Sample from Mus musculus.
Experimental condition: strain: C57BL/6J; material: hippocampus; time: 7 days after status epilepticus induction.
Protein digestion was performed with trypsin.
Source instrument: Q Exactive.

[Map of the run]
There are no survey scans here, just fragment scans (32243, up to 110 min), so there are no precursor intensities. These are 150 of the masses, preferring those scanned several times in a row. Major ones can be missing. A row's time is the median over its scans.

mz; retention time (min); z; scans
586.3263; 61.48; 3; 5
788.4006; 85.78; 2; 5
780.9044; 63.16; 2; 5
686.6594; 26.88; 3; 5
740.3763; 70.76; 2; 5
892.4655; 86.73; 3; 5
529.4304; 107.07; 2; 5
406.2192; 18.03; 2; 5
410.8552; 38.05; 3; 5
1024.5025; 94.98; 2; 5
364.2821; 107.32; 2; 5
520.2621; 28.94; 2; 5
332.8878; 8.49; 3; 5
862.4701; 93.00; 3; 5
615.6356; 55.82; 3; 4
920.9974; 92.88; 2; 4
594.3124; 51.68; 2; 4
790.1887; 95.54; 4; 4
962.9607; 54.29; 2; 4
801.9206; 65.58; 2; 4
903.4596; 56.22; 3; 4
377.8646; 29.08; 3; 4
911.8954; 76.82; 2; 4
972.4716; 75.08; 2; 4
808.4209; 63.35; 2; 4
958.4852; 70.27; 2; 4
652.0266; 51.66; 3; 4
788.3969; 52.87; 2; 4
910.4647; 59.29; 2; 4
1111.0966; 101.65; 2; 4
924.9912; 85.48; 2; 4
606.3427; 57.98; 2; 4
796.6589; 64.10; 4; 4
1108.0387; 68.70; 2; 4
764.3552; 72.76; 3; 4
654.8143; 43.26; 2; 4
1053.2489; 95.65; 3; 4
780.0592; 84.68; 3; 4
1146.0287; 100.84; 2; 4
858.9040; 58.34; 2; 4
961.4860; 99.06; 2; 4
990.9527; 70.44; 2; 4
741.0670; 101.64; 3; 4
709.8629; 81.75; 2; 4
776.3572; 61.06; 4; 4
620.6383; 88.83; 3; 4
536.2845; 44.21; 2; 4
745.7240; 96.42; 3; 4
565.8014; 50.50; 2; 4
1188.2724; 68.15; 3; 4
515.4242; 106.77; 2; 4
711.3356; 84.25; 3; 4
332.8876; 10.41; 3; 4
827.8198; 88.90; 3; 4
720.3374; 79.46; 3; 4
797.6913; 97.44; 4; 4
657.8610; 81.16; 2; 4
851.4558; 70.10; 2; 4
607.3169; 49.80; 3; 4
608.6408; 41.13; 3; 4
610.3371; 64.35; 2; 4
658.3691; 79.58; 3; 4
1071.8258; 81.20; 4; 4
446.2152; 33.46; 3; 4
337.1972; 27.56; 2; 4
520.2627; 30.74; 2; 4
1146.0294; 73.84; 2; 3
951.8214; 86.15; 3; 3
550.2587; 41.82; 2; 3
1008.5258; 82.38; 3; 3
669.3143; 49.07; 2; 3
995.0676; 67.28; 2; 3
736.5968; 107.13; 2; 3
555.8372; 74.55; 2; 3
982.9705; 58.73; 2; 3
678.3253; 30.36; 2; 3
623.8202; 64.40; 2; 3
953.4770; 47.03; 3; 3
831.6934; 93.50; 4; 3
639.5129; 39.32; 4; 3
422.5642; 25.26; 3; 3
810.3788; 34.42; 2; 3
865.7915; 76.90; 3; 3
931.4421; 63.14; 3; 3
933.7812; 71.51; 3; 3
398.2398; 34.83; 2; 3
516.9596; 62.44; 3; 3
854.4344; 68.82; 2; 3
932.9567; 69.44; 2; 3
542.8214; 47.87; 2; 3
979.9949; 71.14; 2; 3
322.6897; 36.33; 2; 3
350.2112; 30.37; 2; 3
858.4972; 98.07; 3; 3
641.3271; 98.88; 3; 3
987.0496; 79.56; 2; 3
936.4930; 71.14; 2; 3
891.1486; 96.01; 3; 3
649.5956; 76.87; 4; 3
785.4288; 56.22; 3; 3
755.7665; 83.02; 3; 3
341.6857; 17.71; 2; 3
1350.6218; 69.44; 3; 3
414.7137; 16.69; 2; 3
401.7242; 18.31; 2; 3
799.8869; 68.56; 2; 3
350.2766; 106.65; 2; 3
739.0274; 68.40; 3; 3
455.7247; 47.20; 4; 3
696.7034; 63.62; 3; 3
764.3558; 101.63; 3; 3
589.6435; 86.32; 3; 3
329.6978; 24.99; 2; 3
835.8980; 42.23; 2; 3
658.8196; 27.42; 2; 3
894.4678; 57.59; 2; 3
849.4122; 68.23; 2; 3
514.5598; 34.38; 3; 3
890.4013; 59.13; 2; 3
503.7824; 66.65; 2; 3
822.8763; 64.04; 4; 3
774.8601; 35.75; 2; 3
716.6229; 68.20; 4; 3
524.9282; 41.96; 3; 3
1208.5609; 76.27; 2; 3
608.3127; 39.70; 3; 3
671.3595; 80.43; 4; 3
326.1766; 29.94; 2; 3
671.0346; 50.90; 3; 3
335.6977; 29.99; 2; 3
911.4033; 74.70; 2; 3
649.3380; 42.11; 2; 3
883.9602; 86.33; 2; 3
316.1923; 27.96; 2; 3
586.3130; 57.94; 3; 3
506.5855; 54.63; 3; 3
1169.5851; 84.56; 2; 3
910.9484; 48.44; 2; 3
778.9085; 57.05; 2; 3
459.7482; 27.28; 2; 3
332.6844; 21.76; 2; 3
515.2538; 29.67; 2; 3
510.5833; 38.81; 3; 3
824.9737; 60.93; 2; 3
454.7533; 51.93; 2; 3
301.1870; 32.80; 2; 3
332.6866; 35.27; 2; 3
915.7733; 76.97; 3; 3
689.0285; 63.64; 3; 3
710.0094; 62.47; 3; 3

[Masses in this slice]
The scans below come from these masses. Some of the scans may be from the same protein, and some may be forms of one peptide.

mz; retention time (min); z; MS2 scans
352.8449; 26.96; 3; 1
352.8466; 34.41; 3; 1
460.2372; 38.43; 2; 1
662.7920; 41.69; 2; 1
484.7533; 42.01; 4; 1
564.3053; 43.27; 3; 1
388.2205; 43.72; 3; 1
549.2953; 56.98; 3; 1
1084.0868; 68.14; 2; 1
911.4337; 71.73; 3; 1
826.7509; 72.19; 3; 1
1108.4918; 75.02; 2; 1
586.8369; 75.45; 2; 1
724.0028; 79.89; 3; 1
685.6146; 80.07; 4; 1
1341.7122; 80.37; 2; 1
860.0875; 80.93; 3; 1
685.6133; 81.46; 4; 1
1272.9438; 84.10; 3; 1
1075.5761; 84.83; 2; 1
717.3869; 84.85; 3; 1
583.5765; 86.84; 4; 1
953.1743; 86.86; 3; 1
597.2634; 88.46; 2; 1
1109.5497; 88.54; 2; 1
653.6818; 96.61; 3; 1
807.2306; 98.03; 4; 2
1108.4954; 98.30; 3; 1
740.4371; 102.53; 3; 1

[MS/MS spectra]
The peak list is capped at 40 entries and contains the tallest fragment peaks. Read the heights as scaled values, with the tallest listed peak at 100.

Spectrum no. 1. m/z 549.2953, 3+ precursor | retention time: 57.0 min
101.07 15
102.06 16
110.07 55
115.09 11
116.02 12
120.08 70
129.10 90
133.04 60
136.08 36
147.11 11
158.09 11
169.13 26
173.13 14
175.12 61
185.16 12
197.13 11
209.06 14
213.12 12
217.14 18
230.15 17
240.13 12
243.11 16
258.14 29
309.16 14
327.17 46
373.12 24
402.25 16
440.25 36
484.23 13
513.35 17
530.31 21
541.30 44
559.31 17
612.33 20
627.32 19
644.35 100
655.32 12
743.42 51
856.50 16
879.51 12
Best match: [+57.0215]-VTSLTAC[+57.0215]LVNQNLR
Estimated confidence: 75%
Protein: Thy-1 membrane glycoprotein (Thy1, P01831), if the peptide is right
Fragment matches: 644.35 y5, 129.10 a1, 175.12 y1, 133.04 Imm-C(cam), 743.42 y6, 327.17 b3-H2O, 541.30 b5-H2O, 440.25 b4-H2O, 258.14 b2, 530.31 y4, 612.33 b6-H2O, 627.32 y5-NH3, 559.31 b5, 230.15 a2, 402.25 y3, 243.11 int. NQ, 856.50 y7, 101.07 Imm-Q, 240.13 b2-H2O, 158.09 y1-NH3

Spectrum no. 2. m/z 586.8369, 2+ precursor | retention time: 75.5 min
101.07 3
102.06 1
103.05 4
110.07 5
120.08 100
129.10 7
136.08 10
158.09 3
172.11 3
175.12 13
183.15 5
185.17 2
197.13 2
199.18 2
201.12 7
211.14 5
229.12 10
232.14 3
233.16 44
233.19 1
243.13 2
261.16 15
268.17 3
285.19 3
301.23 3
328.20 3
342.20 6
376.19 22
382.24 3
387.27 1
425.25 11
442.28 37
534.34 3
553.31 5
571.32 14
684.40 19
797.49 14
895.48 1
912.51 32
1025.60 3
Best match: FLDLLEPLGR
Estimated confidence: 99%
Protein: Spectrin beta chain, erythrocytic (Sptb, P15508)
Fragment matches: 120.08 Imm-F, 233.16 a2, 442.28 y4, 912.51 y8, 376.19 b3, 684.40 y6, 261.16 b2, 797.49 y7, 571.32 y5, 175.12 y1, 425.25 y4-NH3, 229.12 int. LD, 201.12 int. LD-CO, 342.20 int. LDL, 211.14 int. PL, 183.15 int. PL-CO, 553.31 y5-H2O, 158.09 y1-NH3, 232.14 y2, 328.20 y3-NH3, 268.17 int. PLG, 1025.60 y9, 243.13 int. LE, 895.48 y8-NH3, 102.06 Imm-E

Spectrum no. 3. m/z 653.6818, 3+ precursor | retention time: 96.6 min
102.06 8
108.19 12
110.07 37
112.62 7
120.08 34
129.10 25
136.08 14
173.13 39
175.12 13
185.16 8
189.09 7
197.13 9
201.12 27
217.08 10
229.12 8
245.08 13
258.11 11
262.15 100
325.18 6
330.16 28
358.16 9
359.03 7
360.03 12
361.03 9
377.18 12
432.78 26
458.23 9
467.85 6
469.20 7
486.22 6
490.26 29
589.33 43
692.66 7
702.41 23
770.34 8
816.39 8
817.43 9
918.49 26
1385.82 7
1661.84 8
Best match: SLEQLDELITDLVIDSR
Estimated confidence: 99%
Protein: Apical junction component 1 homolog (Ajm1, A2AJA9)
Fragment matches: 262.15 y2, 589.33 y5, 173.13 a2, 490.26 y4, 330.16 b3, 201.12 b2, 918.49 y8, 702.41 y6, 175.12 y1, 245.08 int. DE, 377.18 y3, 258.11 int. EQ, 217.08 int. TD, 458.23 b4, 358.16 int. LDE, 102.06 Imm-E, 229.12 int. LD, 189.09 int. TD-CO, 486.22 int. EQLD

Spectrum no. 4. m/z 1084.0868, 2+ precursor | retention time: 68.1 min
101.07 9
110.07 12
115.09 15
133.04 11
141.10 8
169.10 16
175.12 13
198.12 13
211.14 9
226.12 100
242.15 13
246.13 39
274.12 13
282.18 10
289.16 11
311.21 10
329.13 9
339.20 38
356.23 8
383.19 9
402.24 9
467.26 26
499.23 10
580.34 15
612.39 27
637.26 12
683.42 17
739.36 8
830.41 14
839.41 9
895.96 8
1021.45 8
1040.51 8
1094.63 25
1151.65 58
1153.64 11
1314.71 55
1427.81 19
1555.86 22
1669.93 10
Best match: C[+57.0215]LPQIQLYGPTNVAPIINR
Estimated confidence: 99%
Protein: Copine-6 (Cpne6, Q9Z140)
Fragment matches: 226.12 int. PQ, 1151.65 y11, 1314.71 y12, 246.13 a2, 339.20 int. LPQ, 612.39 y5, 467.26 int. PQIQ, 1094.63 y10, 1555.86 y14, 1427.81 y13, 683.42 y6, 169.10 int. AP, 580.34 int. PQIQL, 274.12 b2, 242.15 int. QI, 175.12 y1, 198.12 int. PQ-CO, 133.04 a1, 289.16 y2, 499.23 b4, 282.18 int. API, 211.14 int. LP, 402.24 y3, 101.07 Imm-Q, 141.10 int. AP-CO

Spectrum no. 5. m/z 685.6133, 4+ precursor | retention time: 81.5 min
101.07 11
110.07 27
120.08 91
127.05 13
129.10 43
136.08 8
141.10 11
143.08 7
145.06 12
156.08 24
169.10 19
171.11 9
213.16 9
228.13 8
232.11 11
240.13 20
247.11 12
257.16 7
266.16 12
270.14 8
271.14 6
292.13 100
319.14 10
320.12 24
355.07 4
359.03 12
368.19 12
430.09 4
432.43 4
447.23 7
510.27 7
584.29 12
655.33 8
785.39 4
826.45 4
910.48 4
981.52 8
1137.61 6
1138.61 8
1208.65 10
Best match: [+57.0215]-DFTPAAQAAFQKVVAGVAAALAHKYH
Estimated confidence: 35%
Protein: Beta-globin (Hbb-bs, A8DUK4), if the peptide is right
Fragment matches: 292.13 a2, 120.08 Imm-F, 110.07 Imm-H, 320.12 b2, 156.08 y1, 240.13 int. PAA, 169.10 int. PA, 266.16 int. HK, 584.29 y4, 368.19 int. PAAQ, 145.06 a1, 141.10 int. PA-CO, 101.07 Imm-Q, 319.14 y2, 1208.65 y12, 171.11 int. VA, 228.13 int. VAG, 655.33 y5, 981.52 y9, 270.14 int. TPA, 136.08 Imm-Y, 1138.61 y11 M+1, 510.27 int. PAAQAA, 257.16 int. QK, 143.08 int. AA, 447.23 y3, 1137.61 y11, 271.14 int. AAQ, 910.48 y8

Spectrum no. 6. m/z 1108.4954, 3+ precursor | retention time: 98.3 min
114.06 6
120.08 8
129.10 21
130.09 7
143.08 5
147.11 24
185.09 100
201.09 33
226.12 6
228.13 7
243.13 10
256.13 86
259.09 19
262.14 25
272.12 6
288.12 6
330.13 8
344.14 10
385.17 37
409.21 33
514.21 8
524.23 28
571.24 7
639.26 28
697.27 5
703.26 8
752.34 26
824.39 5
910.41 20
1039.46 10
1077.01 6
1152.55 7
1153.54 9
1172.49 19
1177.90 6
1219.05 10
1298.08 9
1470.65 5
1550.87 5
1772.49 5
Best match: [+42.0106]-AAAEEGC[+57.0215]GVGVEDDRELEELLESALDDFDK
Estimated confidence: 99%
Protein: Peroxisomal biogenesis factor 19 (Pex19, Q8VCI5)
Fragment matches: 185.09 b2, 256.13 b3, 385.17 b4, 201.09 int. AE, 409.21 y3, 639.26 y5, 524.23 y4, 752.34 y6, 262.14 y2, 147.11 y1, 129.10 y1-H2O, 910.41 y8, 259.09 int. EE, 1172.49 b12, 1219.05 y21 2+, 243.13 int. EL, 1039.46 y9, 344.14 int. VED, 1153.54 y10 M+1, 514.21 b5, 120.08 Imm-F, 330.13 int. AEE, 228.13 a3, 571.24 b6, 1152.55 y10, 130.09 y1-NH3, 272.12 int. AAE, 288.12 int. ESA, 114.06 b1, 143.08 int. AA

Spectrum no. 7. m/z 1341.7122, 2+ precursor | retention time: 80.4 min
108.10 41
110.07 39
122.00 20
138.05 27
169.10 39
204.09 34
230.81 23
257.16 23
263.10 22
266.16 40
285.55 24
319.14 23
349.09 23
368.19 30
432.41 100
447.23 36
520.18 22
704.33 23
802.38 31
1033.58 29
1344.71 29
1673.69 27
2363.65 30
Best match: DFTPAAQAAFQKVVAGVAAALAHKYH
Estimated confidence: 60%
Protein: Beta-globin (Hbb-bs, A8DUK4), if the peptide is right
Fragment matches: 110.07 Imm-H, 447.23 y3, 802.38 b8, 368.19 int. PAAQ, 319.14 y2, 263.10 b2

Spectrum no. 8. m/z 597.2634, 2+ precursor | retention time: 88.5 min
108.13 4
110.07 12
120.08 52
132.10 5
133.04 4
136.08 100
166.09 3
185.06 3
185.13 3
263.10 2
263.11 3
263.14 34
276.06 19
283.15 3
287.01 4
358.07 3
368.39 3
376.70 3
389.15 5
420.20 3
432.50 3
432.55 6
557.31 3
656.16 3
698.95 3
Best match: C[+57.0215]DLTFDFYL
Estimated confidence: 90%
Protein: Sulfotransferase 4A1 (Sult4a1, P63046)
Fragment matches: 136.08 Imm-Y, 120.08 Imm-F, 276.06 b2, 132.10 y1, 389.15 b3, 133.04 a1, 263.10 int. FD

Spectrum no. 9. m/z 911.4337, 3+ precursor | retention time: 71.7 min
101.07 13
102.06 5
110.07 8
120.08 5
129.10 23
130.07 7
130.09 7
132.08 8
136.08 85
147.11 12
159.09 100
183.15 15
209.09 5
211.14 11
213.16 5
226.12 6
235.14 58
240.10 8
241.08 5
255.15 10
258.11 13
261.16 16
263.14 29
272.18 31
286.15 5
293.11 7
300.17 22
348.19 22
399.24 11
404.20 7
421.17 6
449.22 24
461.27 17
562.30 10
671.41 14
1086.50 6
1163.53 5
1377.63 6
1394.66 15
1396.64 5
Best match: YVWLVYEQEQPLSC[+57.0215]DEPILSNK + a sodium ion in place of a proton (+21.982 Da) (site open)
Estimated confidence: 40%
Protein: Phosphatidylethanolamine-binding protein 1 (Pebp1, P70296), if the peptide is right
Fragment matches: 159.09 Imm-W, 136.08 Imm-Y, 235.14 a2, 272.18 int. WL-CO, 263.14 b2, 449.22 b3, 129.10 y1-H2O, 348.19 y3, 300.17 int. WL, 461.27 y4, 261.16 y2, 183.15 int. PL-CO, 1394.66 y12, 671.41 y6, 258.11 int. EQ, 101.07 Imm-Q, 147.11 y1, 399.24 int. VWL, 211.14 int. PL, 562.30 b4, 240.10 int. EQ-H2O, 293.11 int. YE, 130.09 y1-NH3, 421.17 int. YEQ, 1377.63 y12-NH3, 226.12 int. QP, 286.15 int. VW, 102.06 Imm-E, 213.16 int. LV

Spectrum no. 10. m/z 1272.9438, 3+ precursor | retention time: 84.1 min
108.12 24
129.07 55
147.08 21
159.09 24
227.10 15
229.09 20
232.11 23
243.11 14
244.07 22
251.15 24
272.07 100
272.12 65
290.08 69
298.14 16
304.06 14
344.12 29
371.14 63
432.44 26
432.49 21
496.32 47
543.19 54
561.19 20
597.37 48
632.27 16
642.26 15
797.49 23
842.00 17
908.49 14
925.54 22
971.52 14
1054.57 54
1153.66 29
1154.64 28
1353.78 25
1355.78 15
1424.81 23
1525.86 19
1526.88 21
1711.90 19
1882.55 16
Best match: EC[+57.0215]VDGVLGGNDYNENNINQWTASIVEQSITHLVK
Estimated confidence: 90%
Protein: Dynein light chain Tctex-type 3 (Dynlt3, P56387)
Fragment matches: 272.07 b2-H2O, 290.08 b2, 272.12 int. VDG, 371.14 b3-H2O, 1054.57 y9, 543.19 b5-H2O, 597.37 y5, 496.32 y4, 1153.66 y10, 1353.78 y12, 251.15 int. HL, 159.09 Imm-W, 797.49 y7, 1424.81 y13, 925.54 y8, 561.19 b5, 229.09 int. NN, 1525.86 y14, 642.26 b6-H2O, 243.11 int. NQ

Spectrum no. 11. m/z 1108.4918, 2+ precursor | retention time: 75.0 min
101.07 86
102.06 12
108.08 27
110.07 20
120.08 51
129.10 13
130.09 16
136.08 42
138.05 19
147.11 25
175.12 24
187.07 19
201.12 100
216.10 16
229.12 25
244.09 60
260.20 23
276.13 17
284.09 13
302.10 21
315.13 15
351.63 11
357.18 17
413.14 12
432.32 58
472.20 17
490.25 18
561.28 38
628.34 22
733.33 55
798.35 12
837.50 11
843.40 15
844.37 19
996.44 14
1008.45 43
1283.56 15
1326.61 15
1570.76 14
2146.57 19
Best match: DLQDAENFFQFQGDADDLK
Estimated confidence: 99%
Protein: Spectrin beta chain, erythrocytic (Sptb, P15508)
Fragment matches: 201.12 a2, 101.07 Imm-Q, 244.09 int. QD, 733.33 y7, 120.08 Imm-F, 1008.45 y9, 561.28 y5, 147.11 y1, 229.12 b2, 260.20 y2, 302.10 int. DAD, 844.37 y8-NH3, 187.07 int. DA, 490.25 y4, 357.18 b3, 472.20 b4, 276.13 int. FQ, 216.10 int. QD-CO, 130.09 y1-NH3, 315.13 int. QDA, 129.10 y1-H2O, 102.06 Imm-E

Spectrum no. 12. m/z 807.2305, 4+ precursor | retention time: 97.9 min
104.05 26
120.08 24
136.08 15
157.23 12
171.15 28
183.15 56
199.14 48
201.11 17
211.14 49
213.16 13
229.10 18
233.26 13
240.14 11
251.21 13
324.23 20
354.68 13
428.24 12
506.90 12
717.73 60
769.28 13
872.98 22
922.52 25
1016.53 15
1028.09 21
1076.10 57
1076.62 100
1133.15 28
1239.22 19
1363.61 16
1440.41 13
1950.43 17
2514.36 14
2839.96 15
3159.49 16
Best match: VVLPMPILVLPPIVMSMLEKTALLQARPR
Estimated confidence: 60%
Protein: Sideroflexin-5 (Sfxn5, Q925N0), if the peptide is right
Fragment matches: 717.73 y19 3+, 1076.10 y19 2+, 199.14 b2, 171.15 a2, 104.05 Imm-M, 922.52 y16 2+, 872.98 y15 2+, 324.23 int. PIL

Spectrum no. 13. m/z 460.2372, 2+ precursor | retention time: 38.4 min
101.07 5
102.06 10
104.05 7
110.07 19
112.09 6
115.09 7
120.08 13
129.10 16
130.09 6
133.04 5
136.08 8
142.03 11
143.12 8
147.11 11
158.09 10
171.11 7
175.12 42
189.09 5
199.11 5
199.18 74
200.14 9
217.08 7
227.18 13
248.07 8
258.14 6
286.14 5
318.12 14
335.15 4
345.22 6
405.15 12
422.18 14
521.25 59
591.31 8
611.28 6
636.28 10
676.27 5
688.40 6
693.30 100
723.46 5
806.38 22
Best match: LLGDVSC[+57.0215]R
Estimated confidence: 99%
Protein: G-protein coupled receptor 37-like 1 (Gpr37l1, Q99JG2)
Fragment matches: 693.30 y6, 199.18 a2, 521.25 y4, 175.12 y1, 806.38 y7, 318.12 y2-NH3, 422.18 y3, 227.18 b2, 405.15 y3-NH3, 158.09 y1-NH3, 636.28 y5, 248.07 int. SC[+57.0215], 143.12 int. LG-CO, 171.11 int. LG, 112.09 Imm-R-NH3, 676.27 y6-NH3, 286.14 int. LGD, 133.04 Imm-C(cam), 335.15 y2

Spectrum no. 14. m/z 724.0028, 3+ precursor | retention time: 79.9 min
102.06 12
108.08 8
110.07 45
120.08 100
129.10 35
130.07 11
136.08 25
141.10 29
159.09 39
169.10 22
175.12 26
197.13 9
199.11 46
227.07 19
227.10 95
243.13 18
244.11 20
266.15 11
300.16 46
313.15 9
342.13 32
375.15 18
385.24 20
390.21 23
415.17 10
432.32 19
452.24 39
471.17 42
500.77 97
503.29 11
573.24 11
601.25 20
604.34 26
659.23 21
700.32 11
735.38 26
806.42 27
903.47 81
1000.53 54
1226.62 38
Best match: [+42.0106]-SDPEMGWVPEPPAMTLGASR
Estimated confidence: 99%
Protein: Copine-6 (Cpne6, Q9Z140)
Fragment matches: 500.77 y10 2+, 227.10 int. PE, 903.47 y9, 1000.53 y10, 199.11 int. PE-CO, 471.17 b4, 452.24 y9 2+, 159.09 Imm-W, 1226.62 y12, 342.13 b3, 141.10 int. PA-CO, 806.42 y8, 735.38 y7, 175.12 y1, 604.34 y6, 390.21 y4, 169.10 int. PA, 659.23 b6, 244.11 int. GW, 601.25 int. PEMGW, 227.07 b2-H2O, 375.15 int. MGW, 102.06 a1, 700.32 int. PEMGWV, 503.29 y5, 266.15 int. PPA, 415.17 int. PEMG, 197.13 int. VP

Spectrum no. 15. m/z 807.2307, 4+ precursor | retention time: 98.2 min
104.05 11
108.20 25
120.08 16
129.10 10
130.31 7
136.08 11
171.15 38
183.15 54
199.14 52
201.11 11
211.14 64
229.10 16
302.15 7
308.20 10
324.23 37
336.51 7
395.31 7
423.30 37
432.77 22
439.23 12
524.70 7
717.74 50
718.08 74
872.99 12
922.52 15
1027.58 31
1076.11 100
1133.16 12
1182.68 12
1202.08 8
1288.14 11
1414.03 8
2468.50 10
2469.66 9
Best match: VVLPMPILVLPPIVMSMLEKTALLQARPR
Estimated confidence: 60%
Protein: Sideroflexin-5 (Sfxn5, Q925N0), if the peptide is right
Fragment matches: 1076.11 y19 2+, 718.08 y19 3+ M+1, 199.14 b2, 717.74 y19 3+, 171.15 a2, 423.30 int. PILV, 324.23 int. PIL, 1027.58 y18 2+, 922.52 y16 2+, 439.23 int. LPMP, 872.99 y15 2+, 104.05 Imm-M, 308.20 int. LPP

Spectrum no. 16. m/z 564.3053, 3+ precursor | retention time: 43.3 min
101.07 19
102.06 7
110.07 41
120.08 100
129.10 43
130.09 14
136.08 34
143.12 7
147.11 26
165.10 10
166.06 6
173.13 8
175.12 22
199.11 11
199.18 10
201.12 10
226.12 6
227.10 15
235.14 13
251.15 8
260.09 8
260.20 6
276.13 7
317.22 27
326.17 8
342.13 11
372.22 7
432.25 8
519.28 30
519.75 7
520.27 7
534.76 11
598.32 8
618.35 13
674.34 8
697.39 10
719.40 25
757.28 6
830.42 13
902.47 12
Best match: KKDPEVFQTVSDGLK
Estimated confidence: 99%
Protein: EH domain-containing protein 3 (Ehd3, Q9QXY6)
Fragment matches: 120.08 Imm-F, 129.10 b2 2+, 519.28 y5, 317.22 y3, 147.11 y1, 719.40 y7, 101.07 Imm-Q, 227.10 int. PE, 130.09 y1-NH3, 235.14 b4 2+, 830.42 y8-NH3, 618.35 y6, 199.11 int. PE-CO, 342.13 int. DPE, 697.39 b6, 201.12 int. TV, 173.13 int. TV-CO, 598.32 b5, 260.09 int. SDG, 326.17 int. PEV, 372.22 b3, 102.06 Imm-E, 276.13 int. FQ, 260.20 y2

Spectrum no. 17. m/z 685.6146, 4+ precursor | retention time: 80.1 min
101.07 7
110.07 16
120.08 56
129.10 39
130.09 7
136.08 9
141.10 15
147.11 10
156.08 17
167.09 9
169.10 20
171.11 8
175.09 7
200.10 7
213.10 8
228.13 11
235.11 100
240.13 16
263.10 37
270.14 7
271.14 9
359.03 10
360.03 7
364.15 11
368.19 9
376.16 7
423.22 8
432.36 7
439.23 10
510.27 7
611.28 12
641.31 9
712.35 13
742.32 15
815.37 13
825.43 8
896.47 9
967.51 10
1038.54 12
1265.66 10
Best match: DFTPAAQAAFQKVVAGVAAALAHKYH[+57.0215]
Estimated confidence: 35%
Protein: Beta-globin (Hbb-bs, A8DUK4), if the peptide is right
Fragment matches: 235.11 a2, 120.08 Imm-F, 263.10 b2, 169.10 int. PA, 110.07 Imm-H, 240.13 int. PAA, 141.10 int. PA-CO, 712.35 y5, 1038.54 y9, 228.13 int. VAG, 364.15 b3, 439.23 int. PAAQA, 967.51 y8, 1265.66 y12, 641.31 y4, 896.47 y7, 368.19 int. PAAQ, 136.08 Imm-Y, 271.14 int. AAQ, 213.10 y1, 825.43 y6, 171.11 int. VA, 376.16 y2, 510.27 int. PAAQAA, 200.10 int. AQ, 270.14 int. TPA, 101.07 Imm-Q

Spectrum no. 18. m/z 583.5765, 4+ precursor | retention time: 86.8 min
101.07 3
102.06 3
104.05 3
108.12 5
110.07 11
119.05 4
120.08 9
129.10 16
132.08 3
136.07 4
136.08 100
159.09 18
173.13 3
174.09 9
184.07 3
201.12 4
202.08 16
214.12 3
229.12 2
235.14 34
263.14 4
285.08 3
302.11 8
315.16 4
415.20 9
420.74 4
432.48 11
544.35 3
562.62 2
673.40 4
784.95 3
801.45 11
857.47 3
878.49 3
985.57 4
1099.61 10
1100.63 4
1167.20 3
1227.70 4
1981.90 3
Best match: YVNSIWDLLKNAIQEIQRK
Estimated confidence: 90%
Protein: Cullin-3 (Cul3, Q9JLV5)
Fragment matches: 136.08 Imm-Y, 235.14 a2, 159.09 Imm-W, 129.10 y1-H2O, 202.08 int. NS, 801.45 y6, 1099.61 y9, 415.20 int. IWD, 174.09 int. NS-CO, 302.11 int. WD, 263.14 b2, 985.57 y8, 673.40 y5, 1227.70 y10, 201.12 int. SI, 315.16 int. NSI, 184.07 int. NS-H2O, 214.12 int. VN, 784.95 y13 2+, 102.06 Imm-E, 544.35 y4, 229.12 int. DL

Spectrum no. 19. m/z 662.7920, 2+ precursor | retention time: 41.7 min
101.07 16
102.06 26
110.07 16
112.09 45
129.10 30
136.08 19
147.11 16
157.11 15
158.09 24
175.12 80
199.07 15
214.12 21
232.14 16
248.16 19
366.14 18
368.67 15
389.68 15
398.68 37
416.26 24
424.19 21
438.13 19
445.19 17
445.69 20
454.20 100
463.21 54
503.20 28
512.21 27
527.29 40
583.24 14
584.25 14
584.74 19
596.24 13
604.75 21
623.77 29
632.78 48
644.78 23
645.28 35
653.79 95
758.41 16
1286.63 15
Best match: VNADEVGGEALGR + a calcium ion in place of two protons (+37.947 Da) (site open)
Estimated confidence: 90%
Protein: Beta-globin (Hbb-bs, A8DUK4)
Fragment matches: 454.20 y9-H2O 2+, 653.79 prec-H2O 2+, 175.12 y1, 463.21 y9 2+, 112.09 Imm-R-NH3, 527.29 y5-H2O, 512.21 y10-NH3 2+, 102.06 Imm-E, 416.26 y4, 158.09 y1-NH3, 214.12 b2, 604.75 y12-NH3 2+, 758.41 y8, 232.14 y2, 157.11 y1-H2O

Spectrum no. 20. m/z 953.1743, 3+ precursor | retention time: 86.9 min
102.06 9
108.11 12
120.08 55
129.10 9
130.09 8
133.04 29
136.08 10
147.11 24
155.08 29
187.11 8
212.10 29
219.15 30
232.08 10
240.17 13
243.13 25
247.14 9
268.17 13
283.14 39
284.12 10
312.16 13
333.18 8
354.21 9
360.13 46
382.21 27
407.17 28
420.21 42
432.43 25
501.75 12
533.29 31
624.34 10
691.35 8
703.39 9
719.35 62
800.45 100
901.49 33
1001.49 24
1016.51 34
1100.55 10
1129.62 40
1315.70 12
Best match: FVC[+57.0215]AQLPNAVLESISVIDTPGILSGEK
Estimated confidence: 99%
Protein: EH domain-containing protein 3 (Ehd3, Q9QXY6)
Fragment matches: 800.45 y8, 719.35 b6, 120.08 Imm-F, 360.13 int. C[+57.0215]AQ, 420.21 y4, 1129.62 y11, 283.14 int. PNA, 1016.51 y10, 901.49 y9, 533.29 y5, 219.15 a2, 155.08 int. PG, 133.04 Imm-C(cam), 212.10 int. PN, 407.17 b3, 382.21 int. PNAV, 243.13 int. LE, 147.11 y1, 1001.49 b9, 268.17 int. PGI, 1315.70 y13, 1100.55 b10, 624.34 int. PNAVLE, 232.08 int. C[+57.0215]A, 247.14 b2, 703.39 y7, 102.06 Imm-E, 129.10 y1-H2O, 333.18 y3, 130.09 y1-NH3, 187.11 int. SV

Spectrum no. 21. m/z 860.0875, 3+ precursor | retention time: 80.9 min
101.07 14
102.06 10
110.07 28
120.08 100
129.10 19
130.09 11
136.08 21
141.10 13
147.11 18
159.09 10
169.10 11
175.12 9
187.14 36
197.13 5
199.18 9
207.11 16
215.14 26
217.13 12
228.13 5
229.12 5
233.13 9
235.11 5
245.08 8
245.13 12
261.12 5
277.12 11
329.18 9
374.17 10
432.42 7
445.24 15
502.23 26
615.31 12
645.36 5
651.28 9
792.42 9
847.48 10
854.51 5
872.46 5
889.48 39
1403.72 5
Best match: TLNPYFNESFSFEIPFEQIQK
Estimated confidence: 90%
Protein: Synaptotagmin-2 (Syt2, P46097)
Fragment matches: 120.08 Imm-F, 889.48 y7, 187.14 a2, 502.23 int. PFEQ, 215.14 b2, 136.08 Imm-Y, 129.10 y1-H2O, 147.11 y1, 207.11 int. SF-CO, 445.24 y7 2+, 101.07 Imm-Q, 217.13 int. PF-CO, 245.13 int. PF, 615.31 int. PFEQI, 277.12 int. FE, 130.09 y1-NH3, 374.17 int. PFE, 102.06 Imm-E, 651.28 int. PYFNE, 329.18 b3, 792.42 y6, 233.13 int. PY-CO, 228.13 int. LN, 261.12 int. PY, 645.36 y5, 197.13 b2-H2O, 235.11 int. SF

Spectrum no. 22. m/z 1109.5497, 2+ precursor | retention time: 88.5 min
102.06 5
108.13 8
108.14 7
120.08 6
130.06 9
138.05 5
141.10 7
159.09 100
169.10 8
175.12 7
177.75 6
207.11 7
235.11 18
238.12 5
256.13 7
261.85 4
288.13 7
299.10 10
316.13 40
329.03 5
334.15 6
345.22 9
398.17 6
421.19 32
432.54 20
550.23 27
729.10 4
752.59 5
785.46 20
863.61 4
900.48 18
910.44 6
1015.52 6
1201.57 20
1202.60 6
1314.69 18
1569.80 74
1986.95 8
Best match: SFWEVPASIWDDINNVGLR
Estimated confidence: 99%
Protein: Dehydrogenase/reductase SDR family member 1 (Dhrs1, Q99L04)
Fragment matches: 159.09 Imm-W, 1569.80 y14, 316.13 int. WE, 421.19 b3, 550.23 b4, 785.46 y7, 900.48 y8, 235.11 b2, 1314.69 y11, 345.22 y3, 169.10 int. PA, 256.13 int. PAS, 207.11 a2, 141.10 int. PA-CO, 175.12 y1, 288.13 int. WE-CO, 120.08 Imm-F, 334.15 int. FW, 1015.52 y9, 238.12 int. PAS-H2O, 102.06 Imm-E

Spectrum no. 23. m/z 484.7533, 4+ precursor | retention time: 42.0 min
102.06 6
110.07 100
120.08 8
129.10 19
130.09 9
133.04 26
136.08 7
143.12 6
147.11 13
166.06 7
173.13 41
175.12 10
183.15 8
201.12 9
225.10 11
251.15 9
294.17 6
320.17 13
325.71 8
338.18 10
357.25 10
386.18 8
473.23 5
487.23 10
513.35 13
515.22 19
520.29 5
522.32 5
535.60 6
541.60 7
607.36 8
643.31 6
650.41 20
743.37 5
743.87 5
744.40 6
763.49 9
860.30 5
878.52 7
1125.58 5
Best match: LSLHSLC[+57.0215]SC[+57.0215]DIHRPLK
Estimated confidence: 99%
Protein: Copine-6 (Cpne6, Q9Z140)
Fragment matches: 110.07 Imm-H, 173.13 a2, 133.04 Imm-C(cam), 650.41 y5, 129.10 y1-H2O, 147.11 y1, 513.35 y4, 320.17 int. SLH-H2O, 225.10 int. HS, 338.18 int. SLH, 357.25 y3, 130.09 y1-NH3, 763.49 y6, 251.15 int. LH, 201.12 b2, 325.71 y5 2+, 878.52 y7, 541.60 y13 3+, 294.17 int. HR, 643.31 y10 2+, 743.87 y12 2+ M+1, 520.29 b5-H2O, 1125.58 y9, 743.37 y12 2+

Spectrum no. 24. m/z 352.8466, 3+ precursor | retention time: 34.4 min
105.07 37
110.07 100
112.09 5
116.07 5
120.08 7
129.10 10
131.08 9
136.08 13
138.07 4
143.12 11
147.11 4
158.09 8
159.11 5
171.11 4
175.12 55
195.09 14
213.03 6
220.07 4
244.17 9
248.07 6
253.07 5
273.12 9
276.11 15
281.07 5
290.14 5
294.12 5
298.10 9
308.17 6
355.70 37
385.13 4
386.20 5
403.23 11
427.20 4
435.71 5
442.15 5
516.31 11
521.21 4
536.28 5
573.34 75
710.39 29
Best match: VSC[+57.0215]HGLLDR
Estimated confidence: 99%
Protein: Copine-6 (Cpne6, Q9Z140)
Fragment matches: 110.07 Imm-H, 573.34 y5, 175.12 y1, 355.70 y6 2+, 710.39 y6, 195.09 int. HG, 403.23 y3, 516.31 y4, 143.12 int. GL-CO, 273.12 y2-NH3, 298.10 int. C[+57.0215]H, 158.09 y1-NH3, 308.17 int. HGL, 248.07 int. SC[+57.0215], 159.11 a2, 435.71 y7 2+, 112.09 Imm-R-NH3, 386.20 y3-NH3, 442.15 int. SC[+57.0215]HG, 427.20 y7-NH3 2+, 171.11 int. GL, 220.07 int. SC[+57.0215]-CO, 385.13 int. SC[+57.0215]H

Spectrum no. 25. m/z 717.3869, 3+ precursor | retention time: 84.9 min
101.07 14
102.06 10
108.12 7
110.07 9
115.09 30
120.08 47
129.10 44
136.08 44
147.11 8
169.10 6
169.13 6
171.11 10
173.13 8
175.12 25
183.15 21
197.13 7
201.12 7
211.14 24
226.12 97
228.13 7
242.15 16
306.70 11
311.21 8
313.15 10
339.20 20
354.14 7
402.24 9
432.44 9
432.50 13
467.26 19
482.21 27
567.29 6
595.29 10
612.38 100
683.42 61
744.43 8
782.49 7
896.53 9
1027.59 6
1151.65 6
Against scan 4, the neutral mass is about 17.02 Da lighter. Recurring here: that scan's y1, y3, y5, y6 and y11. Shifted by that mass: that scan's b4 to 482.21.
Best match: C[+39.9949]LPQIQLYGPTNVAPIINR
Estimated confidence: 70%
Protein: Copine-6 (Cpne6, Q9Z140), if the peptide is right
Fragment matches: 612.38 y5, 683.42 y6, 136.08 Imm-Y, 482.21 b4, 175.12 y1, 339.20 int. LPQ, 467.26 int. PQIQ, 101.07 Imm-Q, 306.70 y5 2+, 313.15 int. PTN, 595.29 b5, 402.24 y3, 896.53 y8, 782.49 y7, 354.14 b3, 1151.65 y11, 567.29 a5

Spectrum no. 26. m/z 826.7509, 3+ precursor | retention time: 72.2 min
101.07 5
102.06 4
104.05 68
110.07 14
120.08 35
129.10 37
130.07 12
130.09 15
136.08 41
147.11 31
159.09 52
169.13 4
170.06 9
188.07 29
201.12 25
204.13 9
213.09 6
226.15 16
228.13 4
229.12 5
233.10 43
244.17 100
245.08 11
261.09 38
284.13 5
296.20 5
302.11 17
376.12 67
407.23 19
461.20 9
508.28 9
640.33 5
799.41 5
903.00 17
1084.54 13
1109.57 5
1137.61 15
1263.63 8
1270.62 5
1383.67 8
Best match: MEDIADFPVRPSDVWIVTYPK
Estimated confidence: 90%
Protein: Sulfotransferase 4A1 (Sult4a1, P63046)
Fragment matches: 244.17 y2, 104.05 Imm-M, 376.12 b3, 159.09 Imm-W, 233.10 a2, 136.08 Imm-Y, 261.09 b2, 129.10 y1-H2O, 120.08 Imm-F, 147.11 y1, 201.12 int. VT, 407.23 y3, 226.15 y2-H2O, 130.09 y1-NH3, 245.08 int. ED, 508.28 y4, 1109.57 y19 2+, 229.12 int. DI, 102.06 Imm-E

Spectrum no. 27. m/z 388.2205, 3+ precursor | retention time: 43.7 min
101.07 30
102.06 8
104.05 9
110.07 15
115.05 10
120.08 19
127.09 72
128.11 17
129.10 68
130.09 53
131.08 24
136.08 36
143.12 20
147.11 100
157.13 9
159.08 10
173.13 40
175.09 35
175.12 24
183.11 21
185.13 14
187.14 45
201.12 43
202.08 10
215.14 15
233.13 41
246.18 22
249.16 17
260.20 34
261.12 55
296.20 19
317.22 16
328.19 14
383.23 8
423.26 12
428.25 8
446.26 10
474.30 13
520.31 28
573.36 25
Best match: VTLSNQPYIK
Estimated confidence: 99%
Protein: Thy-1 membrane glycoprotein (Thy1, P01831)
Fragment matches: 147.11 y1, 129.10 y1-H2O, 130.09 y1-NH3, 201.12 b2, 173.13 a2, 136.08 Imm-Y, 260.20 y2, 101.07 Imm-Q, 520.31 y4, 183.11 b2-H2O, 296.20 b3-H2O, 423.26 y3, 383.23 b4-H2O

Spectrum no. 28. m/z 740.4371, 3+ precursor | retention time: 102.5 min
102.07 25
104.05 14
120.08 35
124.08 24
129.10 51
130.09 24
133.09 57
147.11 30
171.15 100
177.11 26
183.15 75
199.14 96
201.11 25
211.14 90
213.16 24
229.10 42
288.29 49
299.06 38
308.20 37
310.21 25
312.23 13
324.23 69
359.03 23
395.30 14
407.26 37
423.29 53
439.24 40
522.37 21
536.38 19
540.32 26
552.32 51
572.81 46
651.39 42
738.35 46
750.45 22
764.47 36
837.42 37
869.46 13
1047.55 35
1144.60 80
Best match: VVLPMPILVLPPIVMSMLEK
Estimated confidence: 90%
Protein: Sideroflexin-5 (Sfxn5, Q925N0)
Fragment matches: 171.15 a2, 199.14 b2, 1144.60 y10, 324.23 int. PIL, 423.29 int. PILV, 129.10 y1-H2O, 552.32 int. PMPIL, 572.81 y10 2+, 738.35 y6, 651.39 int. PMPILV, 439.24 int. LPMP, 308.20 int. LPP, 837.42 y7, 407.26 int. VLPP, 1047.55 y9, 147.11 y1, 540.32 b5, 310.21 int. VLP, 130.09 y1-NH3, 750.45 b7, 536.38 int. PILVL, 104.05 Imm-M, 312.23 b3

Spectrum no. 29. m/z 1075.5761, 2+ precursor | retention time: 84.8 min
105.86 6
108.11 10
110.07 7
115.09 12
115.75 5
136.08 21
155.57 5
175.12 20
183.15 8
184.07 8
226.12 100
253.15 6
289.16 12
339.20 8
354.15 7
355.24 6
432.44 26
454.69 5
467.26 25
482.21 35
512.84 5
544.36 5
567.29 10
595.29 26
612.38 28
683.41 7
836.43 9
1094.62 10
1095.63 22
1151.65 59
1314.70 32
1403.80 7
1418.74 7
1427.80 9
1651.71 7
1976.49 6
Compared with scan 4, the neutral mass is about 17.02 Da lighter. Shared peaks include that scan's y1, y2, y5, y10, y11, y12 and y13. Shifted by that mass: scan 4's b4 to 482.21.
Best match: C[+39.9949]LPQIQLYGPTNVAPIINR
Estimated confidence: 70%
Protein: Copine-6 (Cpne6, Q9Z140), if the peptide is right
Fragment matches: 226.12 int. PQ, 1151.65 y11, 482.21 b4, 1314.70 y12, 612.38 y5, 595.29 b5, 467.26 int. PQIQ, 136.08 Imm-Y, 175.12 y1, 289.16 y2, 567.29 a5, 1094.62 y10, 1427.80 y13, 836.43 b7, 339.20 int. LPQ, 354.15 b3

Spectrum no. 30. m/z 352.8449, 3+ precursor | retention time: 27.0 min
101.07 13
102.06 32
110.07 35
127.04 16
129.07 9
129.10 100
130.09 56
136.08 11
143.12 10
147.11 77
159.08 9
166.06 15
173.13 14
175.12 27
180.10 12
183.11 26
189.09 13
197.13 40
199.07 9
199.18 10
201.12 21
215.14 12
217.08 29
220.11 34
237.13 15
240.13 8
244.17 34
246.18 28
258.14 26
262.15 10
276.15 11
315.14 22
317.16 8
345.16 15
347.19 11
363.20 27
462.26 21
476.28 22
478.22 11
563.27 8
Best match: unidentified

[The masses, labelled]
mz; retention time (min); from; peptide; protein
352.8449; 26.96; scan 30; not assigned; -
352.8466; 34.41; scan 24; VSC[+57.0215]HGLLDR; Cpne6
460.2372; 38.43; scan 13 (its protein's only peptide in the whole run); LLGDVSC[+57.0215]R; Gpr37l1 (rests on one peptide)
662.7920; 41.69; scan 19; VNADEVGGEALGR with a calcium ion in place of two protons (+37.947 Da) (unlocalised); Hbb-bs
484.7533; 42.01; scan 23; LSLHSLC[+57.0215]SC[+57.0215]DIHRPLK; Cpne6
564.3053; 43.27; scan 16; KKDPEVFQTVSDGLK; Ehd3
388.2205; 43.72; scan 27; VTLSNQPYIK; Thy1
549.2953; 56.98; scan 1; [+57.0215]-VTSLTAC[+57.0215]LVNQNLR (uncertain); Thy1, if the peptide is right
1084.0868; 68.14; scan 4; C[+57.0215]LPQIQLYGPTNVAPIINR; Cpne6
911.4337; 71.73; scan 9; YVWLVYEQEQPLSC[+57.0215]DEPILSNK with a sodium ion in place of a proton (+21.982 Da) (unlocalised) (only a guess); Pebp1, if the peptide is right
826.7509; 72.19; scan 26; MEDIADFPVRPSDVWIVTYPK; Sult4a1
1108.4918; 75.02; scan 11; DLQDAENFFQFQGDADDLK; Sptb
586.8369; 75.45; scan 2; FLDLLEPLGR; Sptb
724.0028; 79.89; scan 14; [+42.0106]-SDPEMGWVPEPPAMTLGASR; Cpne6
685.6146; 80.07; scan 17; DFTPAAQAAFQKVVAGVAAALAHKYH[+57.0215] (only a guess); Hbb-bs, if the peptide is right
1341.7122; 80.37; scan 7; DFTPAAQAAFQKVVAGVAAALAHKYH (uncertain); Hbb-bs, if the peptide is right
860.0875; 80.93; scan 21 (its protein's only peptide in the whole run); TLNPYFNESFSFEIPFEQIQK; Syt2 (rests on one peptide)
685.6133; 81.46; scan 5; [+57.0215]-DFTPAAQAAFQKVVAGVAAALAHKYH (only a guess); Hbb-bs, if the peptide is right
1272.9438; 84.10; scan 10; EC[+57.0215]VDGVLGGNDYNENNINQWTASIVEQSITHLVK; Dynlt3
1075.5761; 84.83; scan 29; C[+39.9949]LPQIQLYGPTNVAPIINR (uncertain); Cpne6, if the peptide is right
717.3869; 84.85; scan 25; C[+39.9949]LPQIQLYGPTNVAPIINR (uncertain); Cpne6, if the peptide is right
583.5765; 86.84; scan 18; YVNSIWDLLKNAIQEIQRK; Cul3
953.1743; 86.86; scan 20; FVC[+57.0215]AQLPNAVLESISVIDTPGILSGEK; Ehd3
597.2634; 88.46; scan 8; C[+57.0215]DLTFDFYL; Sult4a1
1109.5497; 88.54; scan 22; SFWEVPASIWDDINNVGLR; Dhrs1
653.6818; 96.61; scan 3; SLEQLDELITDLVIDSR; Ajm1
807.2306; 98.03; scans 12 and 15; VVLPMPILVLPPIVMSMLEKTALLQARPR (uncertain); Sfxn5, if the peptide is right
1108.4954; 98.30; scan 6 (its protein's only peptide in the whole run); [+42.0106]-AAAEEGC[+57.0215]GVGVEDDRELEELLESALDDFDK; Pex19 (rests on one peptide)
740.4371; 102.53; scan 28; VVLPMPILVLPPIVMSMLEK; Sfxn5

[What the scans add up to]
- Scans 2 and 11: 2 peptides of Spectrin beta chain, erythrocytic (Sptb, P15508). These scans cover residues 730-748 and 1452-1461 of its 2128 residues.
- Scans 4, 14, 23 and 24: 4 peptides of Copine-6 (Cpne6, Q9Z140). These scans cover residues 2-21, 26-34, 209-224 and 400-418 of its 557 residues. Scans 25 and 29 may belong here too.
- Scans 8 and 26: 2 peptides of Sulfotransferase 4A1 (Sult4a1, P63046). These scans cover residues 35-55 and 276-284 of its 284 residues.
- Scans 16 and 20: 2 peptides of EH domain-containing protein 3 (Ehd3, Q9QXY6). These scans cover residues 12-26 and 136-162 of its 535 residues.